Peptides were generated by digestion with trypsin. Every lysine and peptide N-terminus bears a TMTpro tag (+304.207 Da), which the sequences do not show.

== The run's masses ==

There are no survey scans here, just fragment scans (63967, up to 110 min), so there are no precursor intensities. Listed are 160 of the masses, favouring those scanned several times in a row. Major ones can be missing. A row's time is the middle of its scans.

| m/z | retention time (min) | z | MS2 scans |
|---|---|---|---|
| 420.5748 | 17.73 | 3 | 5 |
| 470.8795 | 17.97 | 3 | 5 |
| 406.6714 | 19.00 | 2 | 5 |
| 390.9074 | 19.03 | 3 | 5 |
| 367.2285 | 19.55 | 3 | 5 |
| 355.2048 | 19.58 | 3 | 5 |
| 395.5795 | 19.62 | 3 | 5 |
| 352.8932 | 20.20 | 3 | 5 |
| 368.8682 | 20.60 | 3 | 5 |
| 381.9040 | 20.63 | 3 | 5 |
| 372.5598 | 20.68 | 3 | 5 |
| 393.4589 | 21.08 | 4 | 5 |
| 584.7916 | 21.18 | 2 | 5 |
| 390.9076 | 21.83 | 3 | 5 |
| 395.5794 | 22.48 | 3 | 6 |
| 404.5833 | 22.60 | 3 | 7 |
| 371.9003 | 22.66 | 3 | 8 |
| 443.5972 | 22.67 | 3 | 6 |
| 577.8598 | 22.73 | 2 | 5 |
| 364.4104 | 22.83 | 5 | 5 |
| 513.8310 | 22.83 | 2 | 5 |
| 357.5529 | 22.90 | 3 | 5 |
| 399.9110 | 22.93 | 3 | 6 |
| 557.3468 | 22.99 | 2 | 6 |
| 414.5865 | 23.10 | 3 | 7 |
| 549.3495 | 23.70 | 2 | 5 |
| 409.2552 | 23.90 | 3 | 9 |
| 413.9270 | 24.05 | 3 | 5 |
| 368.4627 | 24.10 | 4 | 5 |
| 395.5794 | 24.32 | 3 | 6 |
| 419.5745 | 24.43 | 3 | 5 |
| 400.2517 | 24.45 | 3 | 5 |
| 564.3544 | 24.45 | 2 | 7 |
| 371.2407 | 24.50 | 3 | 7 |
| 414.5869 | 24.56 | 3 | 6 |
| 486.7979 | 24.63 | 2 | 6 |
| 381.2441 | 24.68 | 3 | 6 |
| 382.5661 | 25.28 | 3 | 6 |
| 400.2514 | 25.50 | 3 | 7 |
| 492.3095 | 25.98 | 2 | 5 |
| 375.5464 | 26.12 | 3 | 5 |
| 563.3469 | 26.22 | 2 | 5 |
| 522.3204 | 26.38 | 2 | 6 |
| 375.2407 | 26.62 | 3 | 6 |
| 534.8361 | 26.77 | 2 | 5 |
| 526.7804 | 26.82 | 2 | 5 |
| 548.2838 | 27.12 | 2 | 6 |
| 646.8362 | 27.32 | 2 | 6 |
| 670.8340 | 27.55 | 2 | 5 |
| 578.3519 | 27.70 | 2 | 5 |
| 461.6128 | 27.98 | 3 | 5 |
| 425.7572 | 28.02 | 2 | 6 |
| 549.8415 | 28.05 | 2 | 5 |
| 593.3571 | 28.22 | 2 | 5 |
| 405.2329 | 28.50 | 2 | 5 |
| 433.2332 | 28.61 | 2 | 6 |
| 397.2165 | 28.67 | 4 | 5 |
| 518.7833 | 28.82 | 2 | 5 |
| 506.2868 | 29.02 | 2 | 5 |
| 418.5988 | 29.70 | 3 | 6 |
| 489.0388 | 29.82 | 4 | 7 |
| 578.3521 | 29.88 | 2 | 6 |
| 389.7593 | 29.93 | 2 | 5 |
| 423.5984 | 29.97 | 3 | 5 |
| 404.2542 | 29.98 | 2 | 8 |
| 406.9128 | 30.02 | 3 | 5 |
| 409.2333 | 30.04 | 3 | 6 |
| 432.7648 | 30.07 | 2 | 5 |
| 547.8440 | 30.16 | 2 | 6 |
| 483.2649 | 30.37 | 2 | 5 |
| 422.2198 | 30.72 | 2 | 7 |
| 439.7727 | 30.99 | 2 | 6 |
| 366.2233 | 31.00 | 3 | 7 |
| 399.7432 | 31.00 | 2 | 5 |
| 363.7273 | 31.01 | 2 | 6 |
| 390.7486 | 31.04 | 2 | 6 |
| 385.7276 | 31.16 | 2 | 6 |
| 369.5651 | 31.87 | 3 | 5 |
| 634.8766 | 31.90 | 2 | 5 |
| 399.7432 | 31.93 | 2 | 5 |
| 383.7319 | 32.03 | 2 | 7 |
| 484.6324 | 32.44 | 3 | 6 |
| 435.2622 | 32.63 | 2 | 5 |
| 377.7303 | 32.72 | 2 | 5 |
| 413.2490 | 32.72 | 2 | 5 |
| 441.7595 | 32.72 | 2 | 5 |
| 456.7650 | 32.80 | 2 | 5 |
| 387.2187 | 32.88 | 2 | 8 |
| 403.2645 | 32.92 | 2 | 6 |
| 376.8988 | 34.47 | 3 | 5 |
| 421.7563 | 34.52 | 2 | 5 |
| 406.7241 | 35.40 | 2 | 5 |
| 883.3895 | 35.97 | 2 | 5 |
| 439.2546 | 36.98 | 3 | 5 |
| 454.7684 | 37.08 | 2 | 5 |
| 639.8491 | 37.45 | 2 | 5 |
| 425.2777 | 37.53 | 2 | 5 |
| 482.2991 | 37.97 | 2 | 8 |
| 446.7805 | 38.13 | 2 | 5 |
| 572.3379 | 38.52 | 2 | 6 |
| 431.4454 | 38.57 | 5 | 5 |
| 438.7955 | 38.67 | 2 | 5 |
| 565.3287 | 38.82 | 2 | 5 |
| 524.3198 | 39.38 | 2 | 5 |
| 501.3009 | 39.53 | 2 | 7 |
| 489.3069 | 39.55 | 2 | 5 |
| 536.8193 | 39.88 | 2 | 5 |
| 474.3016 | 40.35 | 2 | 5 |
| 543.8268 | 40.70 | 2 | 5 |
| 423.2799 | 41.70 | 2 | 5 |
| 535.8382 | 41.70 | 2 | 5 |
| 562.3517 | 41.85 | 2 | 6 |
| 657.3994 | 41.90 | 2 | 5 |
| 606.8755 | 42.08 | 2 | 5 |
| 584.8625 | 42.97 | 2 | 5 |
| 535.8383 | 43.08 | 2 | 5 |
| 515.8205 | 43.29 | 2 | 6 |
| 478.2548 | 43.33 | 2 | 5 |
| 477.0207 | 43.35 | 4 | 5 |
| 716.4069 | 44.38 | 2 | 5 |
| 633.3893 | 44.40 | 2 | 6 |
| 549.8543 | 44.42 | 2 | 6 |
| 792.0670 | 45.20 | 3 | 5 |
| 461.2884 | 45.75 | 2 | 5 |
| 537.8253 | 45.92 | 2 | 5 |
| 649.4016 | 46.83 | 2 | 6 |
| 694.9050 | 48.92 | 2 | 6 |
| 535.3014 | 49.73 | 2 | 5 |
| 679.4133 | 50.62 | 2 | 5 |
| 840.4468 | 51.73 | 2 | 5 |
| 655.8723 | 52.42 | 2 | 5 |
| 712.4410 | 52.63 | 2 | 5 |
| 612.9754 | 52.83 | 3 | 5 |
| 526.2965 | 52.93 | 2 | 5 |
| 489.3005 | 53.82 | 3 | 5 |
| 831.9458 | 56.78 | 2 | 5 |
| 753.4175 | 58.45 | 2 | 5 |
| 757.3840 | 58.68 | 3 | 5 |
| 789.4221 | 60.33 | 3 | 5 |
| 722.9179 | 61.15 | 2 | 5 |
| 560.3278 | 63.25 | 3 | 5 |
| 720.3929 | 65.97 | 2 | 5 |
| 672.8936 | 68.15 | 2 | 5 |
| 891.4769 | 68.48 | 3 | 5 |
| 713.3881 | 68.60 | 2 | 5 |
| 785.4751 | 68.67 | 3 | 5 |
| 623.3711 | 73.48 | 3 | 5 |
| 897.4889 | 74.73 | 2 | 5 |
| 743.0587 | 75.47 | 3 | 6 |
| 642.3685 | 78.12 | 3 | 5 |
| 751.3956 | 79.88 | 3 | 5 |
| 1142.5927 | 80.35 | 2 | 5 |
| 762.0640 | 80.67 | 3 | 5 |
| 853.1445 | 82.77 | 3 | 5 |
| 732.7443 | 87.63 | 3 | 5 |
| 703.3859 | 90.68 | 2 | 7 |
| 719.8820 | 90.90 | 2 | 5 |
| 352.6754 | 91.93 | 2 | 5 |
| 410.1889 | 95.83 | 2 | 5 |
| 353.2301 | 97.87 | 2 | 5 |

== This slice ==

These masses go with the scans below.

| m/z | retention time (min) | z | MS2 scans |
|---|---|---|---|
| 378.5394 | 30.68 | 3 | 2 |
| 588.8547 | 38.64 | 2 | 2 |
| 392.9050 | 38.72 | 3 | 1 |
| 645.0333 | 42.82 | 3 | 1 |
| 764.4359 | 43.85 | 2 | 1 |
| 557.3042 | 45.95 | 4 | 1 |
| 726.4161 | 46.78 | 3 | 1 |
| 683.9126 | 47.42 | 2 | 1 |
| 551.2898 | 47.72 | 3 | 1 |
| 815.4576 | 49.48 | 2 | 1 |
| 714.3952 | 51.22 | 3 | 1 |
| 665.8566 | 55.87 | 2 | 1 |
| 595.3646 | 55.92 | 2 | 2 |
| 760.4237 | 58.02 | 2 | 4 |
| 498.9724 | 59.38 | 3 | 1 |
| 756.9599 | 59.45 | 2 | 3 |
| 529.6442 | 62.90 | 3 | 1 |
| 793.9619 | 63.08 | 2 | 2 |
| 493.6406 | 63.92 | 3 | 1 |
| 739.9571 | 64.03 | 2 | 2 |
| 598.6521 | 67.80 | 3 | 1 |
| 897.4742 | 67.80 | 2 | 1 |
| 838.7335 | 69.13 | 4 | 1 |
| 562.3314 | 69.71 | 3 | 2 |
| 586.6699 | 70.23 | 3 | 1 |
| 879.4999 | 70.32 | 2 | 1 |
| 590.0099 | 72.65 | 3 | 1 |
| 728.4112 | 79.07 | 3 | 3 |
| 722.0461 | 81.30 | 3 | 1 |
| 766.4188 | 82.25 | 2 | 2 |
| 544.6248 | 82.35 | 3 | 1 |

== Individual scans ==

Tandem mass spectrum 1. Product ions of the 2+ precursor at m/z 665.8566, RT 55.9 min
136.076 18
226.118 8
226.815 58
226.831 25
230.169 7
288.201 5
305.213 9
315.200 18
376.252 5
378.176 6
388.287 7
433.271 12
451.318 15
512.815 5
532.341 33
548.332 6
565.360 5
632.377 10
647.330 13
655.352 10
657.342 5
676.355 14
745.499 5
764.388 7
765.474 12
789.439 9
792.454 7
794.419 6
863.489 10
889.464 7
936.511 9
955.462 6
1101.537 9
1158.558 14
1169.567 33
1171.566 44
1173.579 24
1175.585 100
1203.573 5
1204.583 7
Proposed peptide: ANGELFYGR
Confidence: 0.90
Fragment assignments: 136.076 (imm Y) | 305.213 (cleaved tag) | 376.252 (b1) | 378.176 (y3-17) | 655.352 (y5) | 657.342 (p-17(2+)) | 676.355 (b4) | 789.439 (b5) | 936.511 (b6) | 955.462 (y8)

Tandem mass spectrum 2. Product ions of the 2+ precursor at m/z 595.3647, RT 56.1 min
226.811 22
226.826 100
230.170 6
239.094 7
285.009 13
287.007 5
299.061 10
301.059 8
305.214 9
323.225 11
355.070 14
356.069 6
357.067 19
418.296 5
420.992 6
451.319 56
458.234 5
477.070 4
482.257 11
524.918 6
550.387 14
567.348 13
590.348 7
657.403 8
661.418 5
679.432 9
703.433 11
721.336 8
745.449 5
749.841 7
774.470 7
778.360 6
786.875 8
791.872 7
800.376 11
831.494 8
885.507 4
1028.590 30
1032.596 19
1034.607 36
Proposed peptide: VEGIQIAR
Confidence: 0.70
Other contenders: anything else (0.30)
Fragment assignments: 305.214 (cleaved tag) | 590.348 (b3) | 657.403 (y6) | 703.433 (b4) | 831.494 (b5)

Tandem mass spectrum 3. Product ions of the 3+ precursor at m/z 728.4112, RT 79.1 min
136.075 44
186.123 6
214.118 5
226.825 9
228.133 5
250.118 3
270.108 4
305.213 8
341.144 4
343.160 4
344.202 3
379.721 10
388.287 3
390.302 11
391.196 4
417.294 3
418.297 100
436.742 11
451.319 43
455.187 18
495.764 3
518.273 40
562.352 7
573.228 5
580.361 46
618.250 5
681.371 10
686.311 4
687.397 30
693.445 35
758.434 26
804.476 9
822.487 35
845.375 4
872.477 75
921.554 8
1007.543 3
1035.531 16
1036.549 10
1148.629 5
Proposed peptide: IPGDANYLNVELEK
Confidence: 0.99
Fragment assignments: 136.075 (imm Y) | 186.123 (int. NV-28) | 214.118 (int. NV) | 228.133 (int. LN) | 270.108 (int. PGD) | 305.213 (cleaved tag) | 341.144 (int. PGDA) | 343.160 (int. NVE) | 390.302 (a1) | 391.196 (int. NYL) | 418.297 (b1) | 451.319 (y1) | 455.187 (int. PGDAN) | 562.352 (y2-18) | 580.361 (y2) | 618.250 (int. PGDANY) | 687.397 (b4) | 693.445 (y3) | 758.434 (b5) | 804.476 (y4-18) | 822.487 (y4) | 872.477 (b6) | 921.554 (y5) | 1007.543 (a7) | 1035.531 (b7) | 1148.629 (b8)

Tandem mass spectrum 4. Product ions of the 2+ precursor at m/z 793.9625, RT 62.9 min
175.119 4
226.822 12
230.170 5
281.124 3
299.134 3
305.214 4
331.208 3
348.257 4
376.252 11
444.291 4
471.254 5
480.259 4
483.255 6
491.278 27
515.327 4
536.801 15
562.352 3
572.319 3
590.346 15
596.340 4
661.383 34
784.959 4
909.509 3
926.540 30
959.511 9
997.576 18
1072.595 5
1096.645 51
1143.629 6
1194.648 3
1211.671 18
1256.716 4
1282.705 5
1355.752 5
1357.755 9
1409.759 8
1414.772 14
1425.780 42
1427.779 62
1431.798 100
Proposed peptide: ADVAPSNLAIVGR
Confidence: 0.99
Fragment assignments: 175.119 (y1) | 281.124 (int. PSN-18) | 299.134 (int. PSN) | 305.214 (cleaved tag) | 331.208 (y3) | 348.257 (a1) | 376.252 (b1) | 444.291 (y4) | 483.255 (int. PSNLA) | 491.278 (b2) | 515.327 (y5) | 562.352 (a3) | 590.346 (b3) | 596.340 (int. PSNLAI) | 661.383 (b4) | 784.959 (p-18(2+)) | 909.509 (y9-17) | 926.540 (y9) | 959.511 (b7) | 997.576 (y10) | 1072.595 (b8) | 1096.645 (y11) | 1143.629 (b9) | 1194.648 (y12-17) | 1211.671 (y12) | 1256.716 (b10)

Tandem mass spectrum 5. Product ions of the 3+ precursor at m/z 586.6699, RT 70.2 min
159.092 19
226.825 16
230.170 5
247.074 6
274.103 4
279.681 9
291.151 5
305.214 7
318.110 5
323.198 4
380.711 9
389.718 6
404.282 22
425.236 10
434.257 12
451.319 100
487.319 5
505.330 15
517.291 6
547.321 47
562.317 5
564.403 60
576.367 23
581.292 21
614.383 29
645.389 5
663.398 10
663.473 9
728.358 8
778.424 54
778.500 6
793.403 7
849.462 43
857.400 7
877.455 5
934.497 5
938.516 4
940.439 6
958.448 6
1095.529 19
Proposed peptide: VTASDAMDVIK
Confidence: 0.99
Fragment assignments: 247.074 (int. MD) | 274.103 (int. ASD) | 305.214 (cleaved tag) | 318.110 (int. DAM) | 404.282 (b1) | 451.319 (y1) | 487.319 (b2-18) | 505.330 (b2) | 564.403 (y2) | 576.367 (b3) | 645.389 (b4-18) | 663.398 (b4) | 663.473 (y3) | 778.424 (b5) | 778.500 (y4) | 849.462 (b6) | 1095.529 (b8)

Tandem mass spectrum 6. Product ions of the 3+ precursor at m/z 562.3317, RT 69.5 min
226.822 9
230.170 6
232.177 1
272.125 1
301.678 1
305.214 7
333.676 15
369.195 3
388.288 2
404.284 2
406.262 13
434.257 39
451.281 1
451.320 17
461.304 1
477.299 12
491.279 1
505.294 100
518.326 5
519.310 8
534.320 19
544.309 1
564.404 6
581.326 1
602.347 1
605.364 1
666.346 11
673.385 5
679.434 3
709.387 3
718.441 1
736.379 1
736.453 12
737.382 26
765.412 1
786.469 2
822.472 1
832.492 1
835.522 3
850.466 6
Proposed peptide: VDM[Oxidation]ALVGDIK
Confidence: 0.99
Fragment assignments: 272.125 (int. VGD) | 305.214 (cleaved tag) | 404.284 (b1) | 451.320 (y1) | 519.310 (b2) | 564.404 (y2) | 602.347 (b3-64) | 666.346 (b3) | 673.385 (b4-64) | 679.434 (y3) | 709.387 (a4) | 718.441 (y4-18) | 736.453 (y4) | 737.382 (b4) | 786.469 (b5-64) | 822.472 (a5) | 835.522 (y5) | 850.466 (b5)

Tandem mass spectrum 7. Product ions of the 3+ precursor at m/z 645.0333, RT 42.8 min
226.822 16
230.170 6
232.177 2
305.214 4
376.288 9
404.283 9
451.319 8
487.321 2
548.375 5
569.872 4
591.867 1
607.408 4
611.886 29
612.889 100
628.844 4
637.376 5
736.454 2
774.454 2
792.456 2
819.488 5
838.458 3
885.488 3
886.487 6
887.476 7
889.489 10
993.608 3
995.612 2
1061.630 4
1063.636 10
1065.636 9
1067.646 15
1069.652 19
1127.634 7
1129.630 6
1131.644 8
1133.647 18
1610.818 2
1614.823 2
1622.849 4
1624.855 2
Proposed peptide: KAMSDDEPK
Confidence: 0.90
Fragment assignments: 305.214 (cleaved tag) | 451.319 (y1) | 548.375 (y2) | 628.844 (b6(2+)) | 792.456 (y4)

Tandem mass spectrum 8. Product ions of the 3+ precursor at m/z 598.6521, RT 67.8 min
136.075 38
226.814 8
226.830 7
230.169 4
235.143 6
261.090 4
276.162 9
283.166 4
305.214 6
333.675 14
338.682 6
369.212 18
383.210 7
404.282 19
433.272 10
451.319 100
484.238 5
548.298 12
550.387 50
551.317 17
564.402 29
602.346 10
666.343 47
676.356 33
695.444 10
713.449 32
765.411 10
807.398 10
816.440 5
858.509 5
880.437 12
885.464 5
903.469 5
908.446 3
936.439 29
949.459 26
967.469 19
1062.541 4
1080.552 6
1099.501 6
Proposed peptide: QDQMEYMLK
Confidence: 0.99
Fragment assignments: 136.075 (imm Y) | 261.090 (int. ME) | 305.214 (cleaved tag) | 433.272 (b1) | 451.319 (y1) | 548.298 (b2) | 564.402 (y2) | 676.356 (b3) | 695.444 (y3) | 807.398 (b4) | 858.509 (y4) | 908.446 (a5) | 936.439 (b5) | 1099.501 (b6)

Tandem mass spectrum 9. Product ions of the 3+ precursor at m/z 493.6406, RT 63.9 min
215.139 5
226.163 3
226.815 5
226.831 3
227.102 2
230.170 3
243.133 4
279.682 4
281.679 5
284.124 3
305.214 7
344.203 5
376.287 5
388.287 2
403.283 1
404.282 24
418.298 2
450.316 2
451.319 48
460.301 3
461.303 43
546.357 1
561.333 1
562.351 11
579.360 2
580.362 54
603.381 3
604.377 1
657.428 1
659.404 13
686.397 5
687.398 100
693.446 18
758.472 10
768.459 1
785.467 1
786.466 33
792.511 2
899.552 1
Proposed peptide: VGPEVLEK
Confidence: 0.99
Fragment assignments: 215.139 (int. LE-28) | 226.163 (y1(2+)) | 227.102 (int. PE) | 243.133 (int. LE) | 281.679 (y2-18(2+)) | 284.124 (int. GPE) | 305.214 (cleaved tag) | 376.287 (a1) | 404.282 (b1) | 451.319 (y1) | 461.303 (b2) | 562.351 (y2-18) | 580.362 (y2) | 659.404 (a4) | 687.398 (b4) | 693.446 (y3) | 758.472 (a5) | 768.459 (b5-18) | 786.466 (b5) | 792.511 (y4) | 899.552 (b6)

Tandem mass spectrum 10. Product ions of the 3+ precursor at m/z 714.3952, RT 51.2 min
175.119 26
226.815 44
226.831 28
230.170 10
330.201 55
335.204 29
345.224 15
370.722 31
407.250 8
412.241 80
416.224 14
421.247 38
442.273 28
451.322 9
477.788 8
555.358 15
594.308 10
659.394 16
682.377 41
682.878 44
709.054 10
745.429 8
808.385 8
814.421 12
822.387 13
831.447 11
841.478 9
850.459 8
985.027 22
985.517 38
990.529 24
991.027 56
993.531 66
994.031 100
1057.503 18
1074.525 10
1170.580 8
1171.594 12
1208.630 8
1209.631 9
Proposed peptide: HLNATIINEGDINTRR
Confidence: 0.99
Fragment assignments: 175.119 (y1) | 330.201 (y5(2+)) | 335.204 (b3(2+)) | 370.722 (b4(2+)) | 412.241 (b5-18(2+)) | 416.224 (y7(2+)) | 421.247 (b5(2+)) | 442.273 (b1) | 477.788 (b6(2+)) | 555.358 (b2) | 594.308 (y10(2+)) | 659.394 (y5) | 814.421 (y7-17) | 831.447 (y7) | 841.478 (b5) | 850.459 (y15(2+)) | 1057.503 (y9-17) | 1074.525 (y9) | 1170.580 (y10-17)

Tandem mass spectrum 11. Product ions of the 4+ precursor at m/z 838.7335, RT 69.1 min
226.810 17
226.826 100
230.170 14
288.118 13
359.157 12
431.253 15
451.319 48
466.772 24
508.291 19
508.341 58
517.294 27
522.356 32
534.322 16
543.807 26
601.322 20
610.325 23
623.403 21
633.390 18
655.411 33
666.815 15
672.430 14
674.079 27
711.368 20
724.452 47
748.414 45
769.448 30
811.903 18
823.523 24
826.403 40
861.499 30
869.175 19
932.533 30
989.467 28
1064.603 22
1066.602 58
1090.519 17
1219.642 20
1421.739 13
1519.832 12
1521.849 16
Proposed peptide: TQVNNAVSVDEKDIEAFKK
Confidence: 0.90
Fragment assignments: 451.319 (y1) | 517.294 (b2-17) | 534.322 (b2) | 633.390 (b3) | 672.430 (y6(2+)) | 674.079 (y9(3+)) | 869.175 (y15(3+))
Probably co-isolated: IADGSIATADMANSAVTTAK (3+), giving 522.356 (y2) | 623.403 (y3) | 724.452 (y4) | 748.414 (b5) | 823.523 (y5) | 861.499 (b6) | 932.533 (b7) | 1219.642 (b10)

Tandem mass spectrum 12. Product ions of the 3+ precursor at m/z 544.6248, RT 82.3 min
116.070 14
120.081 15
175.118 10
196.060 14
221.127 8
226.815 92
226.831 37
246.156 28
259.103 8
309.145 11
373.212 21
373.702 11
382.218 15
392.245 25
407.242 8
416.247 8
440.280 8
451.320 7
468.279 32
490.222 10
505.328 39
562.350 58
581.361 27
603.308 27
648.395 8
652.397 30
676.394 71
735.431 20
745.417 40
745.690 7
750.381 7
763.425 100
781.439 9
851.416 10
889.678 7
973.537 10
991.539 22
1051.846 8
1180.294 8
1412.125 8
Proposed peptide: YIAETFLEDAR
Confidence: 0.99
Fragment assignments: 120.081 (imm F) | 175.118 (y1) | 246.156 (y2) | 440.280 (a1) | 468.279 (b1) | 490.222 (y4) | 581.361 (b2) | 603.308 (y5) | 652.397 (b3) | 750.381 (y6) | 763.425 (b4-18) | 781.439 (b4) | 851.416 (y7)

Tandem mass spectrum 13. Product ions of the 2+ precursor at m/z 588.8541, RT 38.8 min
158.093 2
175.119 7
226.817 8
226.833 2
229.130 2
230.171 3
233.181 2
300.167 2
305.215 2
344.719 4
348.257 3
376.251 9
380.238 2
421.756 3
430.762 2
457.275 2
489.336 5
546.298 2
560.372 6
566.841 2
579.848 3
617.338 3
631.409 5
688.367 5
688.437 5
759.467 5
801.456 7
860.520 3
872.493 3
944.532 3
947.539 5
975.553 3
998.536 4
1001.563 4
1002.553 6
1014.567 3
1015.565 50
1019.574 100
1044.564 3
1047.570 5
Proposed peptide: AIAAGATAAR
Confidence: 0.99
Fragment assignments: 158.093 (y1-17) | 175.119 (y1) | 229.130 (y2-17) | 300.167 (y3-17) | 305.215 (cleaved tag) | 348.257 (a1) | 376.251 (b1) | 489.336 (b2) | 546.298 (y6) | 560.372 (b3) | 579.848 (p-18(2+)) | 617.338 (y7) | 631.409 (b4) | 688.367 (y8) | 688.437 (b5) | 759.467 (b6) | 801.456 (y9) | 860.520 (b7)

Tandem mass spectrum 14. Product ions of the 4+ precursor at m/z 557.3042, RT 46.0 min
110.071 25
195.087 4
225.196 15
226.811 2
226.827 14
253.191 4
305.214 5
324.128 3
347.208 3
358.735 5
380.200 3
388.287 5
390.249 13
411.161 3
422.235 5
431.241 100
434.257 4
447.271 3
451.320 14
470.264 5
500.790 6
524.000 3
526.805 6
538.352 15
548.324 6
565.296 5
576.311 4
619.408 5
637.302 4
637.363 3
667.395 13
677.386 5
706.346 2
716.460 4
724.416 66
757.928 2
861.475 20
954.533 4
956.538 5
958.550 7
Proposed peptide: EMIEGGKVHYNGQR
Confidence: 0.60
Other contenders: anything else (0.40)
Fragment assignments: 110.071 (imm H) | 305.214 (cleaved tag) | 434.257 (b1) | 565.296 (b2) | 637.302 (y5) | 677.386 (b7(2+))

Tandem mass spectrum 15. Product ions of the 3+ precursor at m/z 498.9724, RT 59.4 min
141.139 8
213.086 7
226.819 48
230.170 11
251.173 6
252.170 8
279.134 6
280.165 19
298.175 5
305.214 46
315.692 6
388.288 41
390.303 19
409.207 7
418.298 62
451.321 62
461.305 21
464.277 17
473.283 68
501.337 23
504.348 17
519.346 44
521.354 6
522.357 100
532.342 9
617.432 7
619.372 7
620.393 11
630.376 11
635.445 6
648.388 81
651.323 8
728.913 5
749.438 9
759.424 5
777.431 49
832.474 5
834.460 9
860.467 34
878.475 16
Proposed peptide: no reliable match

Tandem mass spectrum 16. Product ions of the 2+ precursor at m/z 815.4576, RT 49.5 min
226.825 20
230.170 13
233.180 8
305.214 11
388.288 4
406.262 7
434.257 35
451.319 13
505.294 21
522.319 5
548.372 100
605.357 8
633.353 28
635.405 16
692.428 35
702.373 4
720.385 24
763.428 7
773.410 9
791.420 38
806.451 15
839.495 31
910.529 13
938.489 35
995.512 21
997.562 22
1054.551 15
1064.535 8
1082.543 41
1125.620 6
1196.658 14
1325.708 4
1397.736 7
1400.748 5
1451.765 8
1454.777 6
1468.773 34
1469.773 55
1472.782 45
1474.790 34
Proposed peptide: EAQSAFGSPK
Confidence: 0.99
Fragment assignments: 305.214 (cleaved tag) | 406.262 (a1) | 434.257 (b1) | 451.319 (y1) | 505.294 (b2) | 548.372 (y2) | 605.357 (a3) | 633.353 (b3) | 635.405 (y3) | 692.428 (y4) | 702.373 (b4-18) | 720.385 (b4) | 763.428 (a5) | 773.410 (b5-18) | 791.420 (b5) | 806.451 (p-18(2+)) | 839.495 (y5) | 910.529 (y6) | 938.489 (b6) | 995.512 (b7) | 997.562 (y7) | 1054.551 (a8) | 1064.535 (b8-18) | 1082.543 (b8) | 1125.620 (y8) | 1196.658 (y9)

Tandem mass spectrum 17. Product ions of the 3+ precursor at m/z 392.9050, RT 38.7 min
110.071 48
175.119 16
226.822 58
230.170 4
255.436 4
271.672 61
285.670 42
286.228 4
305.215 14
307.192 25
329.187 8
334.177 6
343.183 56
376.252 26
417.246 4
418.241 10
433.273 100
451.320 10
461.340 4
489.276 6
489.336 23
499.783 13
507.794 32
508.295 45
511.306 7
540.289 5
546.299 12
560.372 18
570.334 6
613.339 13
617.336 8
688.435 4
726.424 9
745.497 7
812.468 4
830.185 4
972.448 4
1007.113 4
Same neutral mass as scan 13, in a different charge state and at about the same time. Shared peaks include scan 13's b1, b2, b3, b5, y1, y6 and y7.
Proposed peptide: AIAAGATAAR
Confidence: 0.99
Fragment assignments: 175.119 (y1) | 305.215 (cleaved tag) | 376.252 (b1) | 418.241 (y4) | 461.340 (a2) | 489.276 (y5) | 489.336 (b2) | 546.299 (y6) | 560.372 (b3) | 617.336 (y7) | 688.435 (b5)

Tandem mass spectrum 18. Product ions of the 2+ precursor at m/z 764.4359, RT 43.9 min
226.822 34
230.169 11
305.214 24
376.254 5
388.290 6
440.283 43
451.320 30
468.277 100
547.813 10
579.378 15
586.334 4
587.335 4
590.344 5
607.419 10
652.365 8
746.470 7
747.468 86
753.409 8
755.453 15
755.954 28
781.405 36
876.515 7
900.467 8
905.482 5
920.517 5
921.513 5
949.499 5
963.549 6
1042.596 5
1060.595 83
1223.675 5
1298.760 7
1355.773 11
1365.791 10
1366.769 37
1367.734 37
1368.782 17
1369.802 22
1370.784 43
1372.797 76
Proposed peptide: YPSEPAQK
Confidence: 0.99
Fragment assignments: 305.214 (cleaved tag) | 440.283 (a1) | 451.320 (y1) | 468.277 (b1) | 579.378 (y2) | 652.365 (b3) | 747.468 (y4) | 753.409 (a4) | 781.405 (b4) | 876.515 (y5) | 949.499 (b6) | 963.549 (y6) | 1060.595 (y7)

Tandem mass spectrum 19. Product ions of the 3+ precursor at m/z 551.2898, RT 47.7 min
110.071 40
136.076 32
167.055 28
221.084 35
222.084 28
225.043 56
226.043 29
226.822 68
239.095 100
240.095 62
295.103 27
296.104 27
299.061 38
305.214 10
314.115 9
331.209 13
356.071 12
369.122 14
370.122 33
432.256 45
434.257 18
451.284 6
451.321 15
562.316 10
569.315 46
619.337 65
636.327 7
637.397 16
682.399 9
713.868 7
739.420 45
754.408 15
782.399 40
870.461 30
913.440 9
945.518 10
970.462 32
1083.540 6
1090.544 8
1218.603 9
Proposed peptide: EQGYMGLHTVGR
Confidence: 0.99
Fragment assignments: 110.071 (imm H) | 136.076 (imm Y) | 305.214 (cleaved tag) | 331.209 (y3) | 432.256 (y4) | 434.257 (b1) | 562.316 (b2) | 569.315 (y5) | 619.337 (b3) | 682.399 (y6) | 739.420 (y7) | 754.408 (a4) | 782.399 (b4) | 870.461 (y8) | 913.440 (b5) | 970.462 (b6) | 1083.540 (b7) | 1090.544 (y10) | 1218.603 (y11)

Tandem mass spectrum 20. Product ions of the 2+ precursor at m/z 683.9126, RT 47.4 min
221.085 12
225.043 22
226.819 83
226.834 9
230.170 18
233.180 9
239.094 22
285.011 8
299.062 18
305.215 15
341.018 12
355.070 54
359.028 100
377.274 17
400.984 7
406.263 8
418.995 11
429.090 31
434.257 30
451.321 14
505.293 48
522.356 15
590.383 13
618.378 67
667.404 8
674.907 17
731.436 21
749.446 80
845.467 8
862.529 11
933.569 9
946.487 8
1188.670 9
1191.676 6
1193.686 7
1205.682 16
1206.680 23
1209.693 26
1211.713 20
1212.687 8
Proposed peptide: EALP[Oxidation]NAK
Confidence: 0.70
Other contenders: anything else (0.30)
Fragment assignments: 305.215 (cleaved tag) | 406.263 (a1) | 434.257 (b1) | 451.321 (y1) | 505.293 (b2) | 522.356 (y2) | 590.383 (a3) | 618.378 (b3) | 674.907 (p-18(2+)) | 731.436 (y4-18) | 749.446 (y4) | 845.467 (b5) | 862.529 (y5) | 933.569 (y6)

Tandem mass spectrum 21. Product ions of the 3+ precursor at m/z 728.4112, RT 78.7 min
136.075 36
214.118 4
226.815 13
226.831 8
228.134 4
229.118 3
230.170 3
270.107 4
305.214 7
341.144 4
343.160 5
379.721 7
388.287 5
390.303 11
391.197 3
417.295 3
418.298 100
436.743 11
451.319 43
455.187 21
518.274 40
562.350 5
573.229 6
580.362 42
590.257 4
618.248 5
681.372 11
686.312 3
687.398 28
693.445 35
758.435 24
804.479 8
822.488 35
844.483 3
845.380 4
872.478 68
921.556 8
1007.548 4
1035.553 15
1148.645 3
Same precursor as scan 3 and at about the same time. Recurring here: scan 3's b4, b5, b6, y1, y2, y3, y4 and y5.
Proposed peptide: IPGDANYLNVELEK
Confidence: 0.99
Fragment assignments: 136.075 (imm Y) | 214.118 (int. NV) | 228.134 (int. LN) | 229.118 (int. VE) | 270.107 (int. PGD) | 305.214 (cleaved tag) | 341.144 (int. PGDA) | 343.160 (int. NVE) | 390.303 (a1) | 391.197 (int. NYL) | 418.298 (b1) | 451.319 (y1) | 455.187 (int. PGDAN) | 562.350 (y2-18) | 580.362 (y2) | 618.248 (int. PGDANY) | 687.398 (b4) | 693.445 (y3) | 758.435 (b5) | 804.479 (y4-18) | 822.488 (y4) | 844.483 (a6) | 872.478 (b6) | 921.556 (y5)

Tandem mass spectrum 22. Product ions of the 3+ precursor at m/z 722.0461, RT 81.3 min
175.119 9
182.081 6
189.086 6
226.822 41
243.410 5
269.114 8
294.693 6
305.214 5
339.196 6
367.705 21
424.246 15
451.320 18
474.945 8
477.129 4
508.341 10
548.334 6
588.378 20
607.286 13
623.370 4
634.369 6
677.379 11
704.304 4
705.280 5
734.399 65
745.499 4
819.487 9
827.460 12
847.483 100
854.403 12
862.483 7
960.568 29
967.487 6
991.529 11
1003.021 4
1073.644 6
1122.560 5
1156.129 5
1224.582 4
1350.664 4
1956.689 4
Proposed peptide: M[Oxidation]TWDIQEIGFDGK
Confidence: 0.90
Fragment assignments: 305.214 (cleaved tag) | 451.320 (y1) | 508.341 (y2) | 623.370 (y3) | 827.460 (y5) | 854.403 (b4) | 967.487 (b5) | 1224.582 (b7)
Probably co-isolated: ELSVEEMLDQVHK (3+), giving 588.378 (y2) | 634.369 (b3) | 862.483 (b5) | 991.529 (b6) | 1122.560 (b7)

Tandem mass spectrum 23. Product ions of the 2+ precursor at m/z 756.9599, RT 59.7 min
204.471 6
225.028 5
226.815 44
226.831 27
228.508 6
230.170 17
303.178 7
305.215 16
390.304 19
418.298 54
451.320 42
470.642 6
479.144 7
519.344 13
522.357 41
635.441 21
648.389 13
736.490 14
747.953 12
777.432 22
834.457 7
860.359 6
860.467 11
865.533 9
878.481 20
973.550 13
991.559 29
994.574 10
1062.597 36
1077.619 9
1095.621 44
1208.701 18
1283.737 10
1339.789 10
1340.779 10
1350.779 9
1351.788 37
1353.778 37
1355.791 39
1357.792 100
Proposed peptide: ITEETLAK
Confidence: 0.99
Fragment assignments: 305.215 (cleaved tag) | 390.304 (a1) | 418.298 (b1) | 451.320 (y1) | 519.344 (b2) | 522.357 (y2) | 635.441 (y3) | 648.389 (b3) | 736.490 (y4) | 747.953 (p-18(2+)) | 777.432 (b4) | 860.467 (b5-18) | 865.533 (y5) | 878.481 (b5) | 973.550 (b6-18) | 991.559 (b6) | 994.574 (y6) | 1062.597 (b7) | 1077.619 (y7-18) | 1095.621 (y7)

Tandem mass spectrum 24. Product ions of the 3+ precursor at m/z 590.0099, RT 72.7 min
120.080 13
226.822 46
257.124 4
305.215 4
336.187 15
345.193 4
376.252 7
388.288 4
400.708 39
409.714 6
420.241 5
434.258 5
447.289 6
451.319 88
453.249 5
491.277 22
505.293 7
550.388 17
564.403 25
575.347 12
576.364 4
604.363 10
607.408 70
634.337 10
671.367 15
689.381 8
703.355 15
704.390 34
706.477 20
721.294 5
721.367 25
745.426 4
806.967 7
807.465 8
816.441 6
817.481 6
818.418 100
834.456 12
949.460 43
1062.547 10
Proposed peptide: DAPTEMLVGVK
Confidence: 0.99
Fragment assignments: 305.215 (cleaved tag) | 420.241 (b1) | 451.319 (y1) | 491.277 (b2) | 550.388 (y2) | 607.408 (y3) | 671.367 (b4-18) | 689.381 (b4) | 706.477 (y4) | 818.418 (b5) | 949.460 (b6) | 1062.547 (b7)

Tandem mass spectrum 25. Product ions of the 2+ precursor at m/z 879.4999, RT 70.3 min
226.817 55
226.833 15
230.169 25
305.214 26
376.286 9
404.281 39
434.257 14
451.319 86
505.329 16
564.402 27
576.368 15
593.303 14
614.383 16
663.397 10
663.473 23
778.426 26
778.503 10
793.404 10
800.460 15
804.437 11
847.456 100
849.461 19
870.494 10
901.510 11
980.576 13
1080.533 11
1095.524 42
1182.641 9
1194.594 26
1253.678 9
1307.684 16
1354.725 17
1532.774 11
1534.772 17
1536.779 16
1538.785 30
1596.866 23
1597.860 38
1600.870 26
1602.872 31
Same neutral mass as scan 5, at another charge and at about the same time. The peaks in common include that scan's b4, b5, b6, b8, y1, y2, y3 and y4.
Proposed peptide: VTASDAMDVIK
Confidence: 0.99
Fragment assignments: 305.214 (cleaved tag) | 376.286 (a1) | 404.281 (b1) | 451.319 (y1) | 505.329 (b2) | 564.402 (y2) | 576.368 (b3) | 663.397 (b4) | 663.473 (y3) | 778.426 (b5) | 778.503 (y4) | 849.461 (b6) | 870.494 (p-18(2+)) | 980.576 (y6) | 1095.524 (b8) | 1182.641 (y8) | 1194.594 (b9) | 1253.678 (y9) | 1307.684 (b10) | 1354.725 (y10)

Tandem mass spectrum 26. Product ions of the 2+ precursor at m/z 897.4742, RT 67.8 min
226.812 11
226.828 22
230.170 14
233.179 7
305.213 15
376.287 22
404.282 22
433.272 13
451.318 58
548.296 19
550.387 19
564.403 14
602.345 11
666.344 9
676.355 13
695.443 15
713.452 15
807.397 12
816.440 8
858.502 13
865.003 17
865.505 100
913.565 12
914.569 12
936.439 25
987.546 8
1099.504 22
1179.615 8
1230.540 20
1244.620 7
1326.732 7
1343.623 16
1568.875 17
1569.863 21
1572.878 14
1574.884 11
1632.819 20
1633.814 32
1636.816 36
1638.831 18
The same neutral mass as scan 8, in a different charge state and at about the same time. Recurring here: scan 8's b3, b4, b5, b6, y1, y2, y3 and y4.
Proposed peptide: QDQMEYMLK
Confidence: 0.99
Fragment assignments: 305.213 (cleaved tag) | 433.272 (b1) | 451.318 (y1) | 548.296 (b2) | 564.403 (y2) | 676.355 (b3) | 695.443 (y3) | 807.397 (b4) | 858.502 (y4) | 936.439 (b5) | 987.546 (y5) | 1099.504 (b6) | 1230.540 (b7) | 1343.623 (b8)

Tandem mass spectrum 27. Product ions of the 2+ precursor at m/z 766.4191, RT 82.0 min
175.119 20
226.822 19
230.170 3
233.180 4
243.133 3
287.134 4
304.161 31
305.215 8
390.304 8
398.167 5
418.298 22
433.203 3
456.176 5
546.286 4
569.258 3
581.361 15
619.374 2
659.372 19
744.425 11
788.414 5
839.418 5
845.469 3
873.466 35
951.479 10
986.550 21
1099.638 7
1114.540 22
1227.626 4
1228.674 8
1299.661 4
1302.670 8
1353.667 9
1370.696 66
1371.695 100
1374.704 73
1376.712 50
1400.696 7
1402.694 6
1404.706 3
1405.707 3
Proposed peptide: LYYELLEER
Confidence: 0.99
Fragment assignments: 175.119 (y1) | 287.134 (y2-17) | 304.161 (y2) | 305.215 (cleaved tag) | 390.304 (a1) | 418.298 (b1) | 433.203 (y3) | 456.176 (int. YYE) | 546.286 (y4) | 569.258 (int. YYEL) | 581.361 (b2) | 659.372 (y5) | 744.425 (b3) | 788.414 (y6) | 845.469 (a4) | 873.466 (b4) | 951.479 (y7) | 986.550 (b5) | 1099.638 (b6) | 1114.540 (y8) | 1228.674 (b7)

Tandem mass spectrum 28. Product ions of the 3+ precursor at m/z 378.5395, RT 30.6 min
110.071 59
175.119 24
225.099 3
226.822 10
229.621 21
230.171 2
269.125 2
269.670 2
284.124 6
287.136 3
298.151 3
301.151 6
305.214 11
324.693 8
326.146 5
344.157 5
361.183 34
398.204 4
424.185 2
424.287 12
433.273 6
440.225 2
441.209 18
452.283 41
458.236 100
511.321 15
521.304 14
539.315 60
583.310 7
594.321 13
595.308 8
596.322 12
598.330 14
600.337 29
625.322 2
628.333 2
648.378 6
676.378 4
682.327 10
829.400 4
Proposed peptide: FSHPGER
Confidence: 0.98
Fragment assignments: 110.071 (imm H) | 175.119 (y1) | 225.099 (int. SH) | 229.621 (y4(2+)) | 284.124 (int. PGE) | 287.136 (y2-17) | 298.151 (y5(2+)) | 305.214 (cleaved tag) | 344.157 (y3-17) | 361.183 (y3) | 424.287 (a1) | 440.225 (y4-18) | 441.209 (y4-17) | 452.283 (b1) | 458.236 (y4) | 511.321 (a2) | 521.304 (b2-18) | 539.315 (b2) | 648.378 (a3) | 676.378 (b3) | 682.327 (y6)

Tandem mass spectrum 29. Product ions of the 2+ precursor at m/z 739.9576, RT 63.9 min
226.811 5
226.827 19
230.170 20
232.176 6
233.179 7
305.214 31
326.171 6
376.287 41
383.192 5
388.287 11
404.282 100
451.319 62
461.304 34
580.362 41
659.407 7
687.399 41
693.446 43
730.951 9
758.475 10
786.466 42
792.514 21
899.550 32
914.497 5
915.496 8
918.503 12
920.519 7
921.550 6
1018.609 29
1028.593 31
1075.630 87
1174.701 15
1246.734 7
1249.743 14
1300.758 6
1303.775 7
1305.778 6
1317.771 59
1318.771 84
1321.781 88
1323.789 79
The same neutral mass as scan 9, in a different charge state and at about the same time. The peaks in common include that scan's b2, b4, b5, b6, y1, y2, y3 and y4.
Proposed peptide: VGPEVLEK
Confidence: 0.99
Fragment assignments: 305.214 (cleaved tag) | 326.171 (int. PEV) | 376.287 (a1) | 383.192 (int. GPEV) | 404.282 (b1) | 451.319 (y1) | 461.304 (b2) | 580.362 (y2) | 659.407 (a4) | 687.399 (b4) | 693.446 (y3) | 730.951 (p-18(2+)) | 758.475 (a5) | 786.466 (b5) | 792.514 (y4) | 899.550 (b6) | 921.550 (y5) | 1018.609 (y6) | 1028.593 (b7) | 1075.630 (y7)

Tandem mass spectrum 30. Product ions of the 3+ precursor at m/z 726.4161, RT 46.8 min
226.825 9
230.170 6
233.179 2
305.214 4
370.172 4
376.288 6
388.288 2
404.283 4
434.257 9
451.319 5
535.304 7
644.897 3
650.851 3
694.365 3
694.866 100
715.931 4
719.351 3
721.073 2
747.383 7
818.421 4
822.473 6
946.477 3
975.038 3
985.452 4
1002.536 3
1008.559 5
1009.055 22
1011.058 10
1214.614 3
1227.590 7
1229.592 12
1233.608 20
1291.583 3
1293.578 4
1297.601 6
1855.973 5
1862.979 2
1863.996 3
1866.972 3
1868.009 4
Proposed peptide: ETPDAAGYANKK
Confidence: 0.90
Fragment assignments: 305.214 (cleaved tag) | 434.257 (b1) | 451.319 (y1) | 535.304 (b2) | 644.897 (y6(2+)) | 715.931 (y8(2+)) | 747.383 (b4) | 818.421 (b5) | 946.477 (b7)

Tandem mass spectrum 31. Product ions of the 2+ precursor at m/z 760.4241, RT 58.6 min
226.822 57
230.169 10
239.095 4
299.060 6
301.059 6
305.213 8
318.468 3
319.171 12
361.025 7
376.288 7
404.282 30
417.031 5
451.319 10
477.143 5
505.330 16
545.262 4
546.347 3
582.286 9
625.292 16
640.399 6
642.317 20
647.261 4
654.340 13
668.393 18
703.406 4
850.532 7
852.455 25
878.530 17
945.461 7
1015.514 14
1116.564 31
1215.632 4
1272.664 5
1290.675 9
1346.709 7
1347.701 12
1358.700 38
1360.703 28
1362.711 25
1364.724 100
Proposed peptide: VTYPLPPEGSR
Confidence: 0.99
Fragment assignments: 305.213 (cleaved tag) | 319.171 (y3) | 376.288 (a1) | 404.282 (b1) | 505.330 (b2) | 545.262 (y5) | 625.292 (y6-17) | 640.399 (a3) | 642.317 (y6) | 668.393 (b3) | 850.532 (a5) | 852.455 (y8) | 878.530 (b5) | 1015.514 (y9) | 1116.564 (y10)

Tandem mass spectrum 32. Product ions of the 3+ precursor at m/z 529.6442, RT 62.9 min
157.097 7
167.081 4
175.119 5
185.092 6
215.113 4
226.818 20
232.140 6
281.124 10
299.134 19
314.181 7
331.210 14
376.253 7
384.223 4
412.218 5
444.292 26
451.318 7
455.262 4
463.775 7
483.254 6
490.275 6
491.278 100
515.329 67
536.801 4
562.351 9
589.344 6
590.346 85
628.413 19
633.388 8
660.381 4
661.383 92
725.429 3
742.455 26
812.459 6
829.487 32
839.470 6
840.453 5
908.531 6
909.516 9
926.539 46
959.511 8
The same neutral mass as scan 4, at another charge and at about the same time. Recurring here: scan 4's b3, b4, b7, y1, y3, y4, y5 and y9.
Proposed peptide: ADVAPSNLAIVGR
Confidence: 0.99
Fragment assignments: 157.097 (int. VG) | 167.081 (int. PS-18) | 175.119 (y1) | 185.092 (int. PS) | 215.113 (y2-17) | 232.140 (y2) | 281.124 (int. PSN-18) | 299.134 (int. PSN) | 314.181 (y3-17) | 331.210 (y3) | 376.253 (b1) | 412.218 (int. PSNL) | 444.292 (y4) | 455.262 (y9-17(2+)) | 463.775 (y9(2+)) | 483.254 (int. PSNLA) | 491.278 (b2) | 515.329 (y5) | 562.351 (a3) | 590.346 (b3) | 628.413 (y6) | 633.388 (a4) | 661.383 (b4) | 725.429 (y7-17) | 742.455 (y7) | 812.459 (y8-17) | 829.487 (y8) | 908.531 (y9-18) | 909.516 (y9-17) | 926.539 (y9) | 959.511 (b7)

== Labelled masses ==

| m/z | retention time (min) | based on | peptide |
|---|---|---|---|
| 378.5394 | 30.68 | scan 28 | FSHPGER |
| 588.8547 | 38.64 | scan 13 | AIAAGATAAR |
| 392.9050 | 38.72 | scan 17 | AIAAGATAAR |
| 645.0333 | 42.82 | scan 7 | KAMSDDEPK |
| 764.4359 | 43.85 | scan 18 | YPSEPAQK |
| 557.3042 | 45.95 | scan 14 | EMIEGGKVHYNGQR (uncertain) |
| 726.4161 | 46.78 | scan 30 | ETPDAAGYANKK |
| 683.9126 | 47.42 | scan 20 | EALP[Oxidation]NAK (uncertain) |
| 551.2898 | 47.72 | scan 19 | EQGYMGLHTVGR |
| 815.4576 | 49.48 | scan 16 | EAQSAFGSPK |
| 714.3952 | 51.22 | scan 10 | HLNATIINEGDINTRR |
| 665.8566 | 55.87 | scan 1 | ANGELFYGR |
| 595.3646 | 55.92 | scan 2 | VEGIQIAR (uncertain) |
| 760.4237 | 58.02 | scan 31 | VTYPLPPEGSR |
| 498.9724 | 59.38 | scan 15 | no label |
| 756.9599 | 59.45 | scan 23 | ITEETLAK |
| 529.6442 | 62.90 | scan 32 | ADVAPSNLAIVGR |
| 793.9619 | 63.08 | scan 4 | ADVAPSNLAIVGR |
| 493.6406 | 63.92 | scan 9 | VGPEVLEK |
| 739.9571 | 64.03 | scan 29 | VGPEVLEK |
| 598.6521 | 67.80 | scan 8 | QDQMEYMLK |
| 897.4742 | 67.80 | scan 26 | QDQMEYMLK |
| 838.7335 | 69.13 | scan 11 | TQVNNAVSVDEKDIEAFKK |
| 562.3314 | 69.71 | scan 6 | VDM[Oxidation]ALVGDIK |
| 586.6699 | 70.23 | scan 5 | VTASDAMDVIK |
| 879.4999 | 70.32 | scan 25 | VTASDAMDVIK |
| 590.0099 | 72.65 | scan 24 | DAPTEMLVGVK |
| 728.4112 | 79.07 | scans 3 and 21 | IPGDANYLNVELEK |
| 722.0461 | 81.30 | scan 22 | M[Oxidation]TWDIQEIGFDGK |
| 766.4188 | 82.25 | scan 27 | LYYELLEER |
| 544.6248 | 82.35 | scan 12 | YIAETFLEDAR |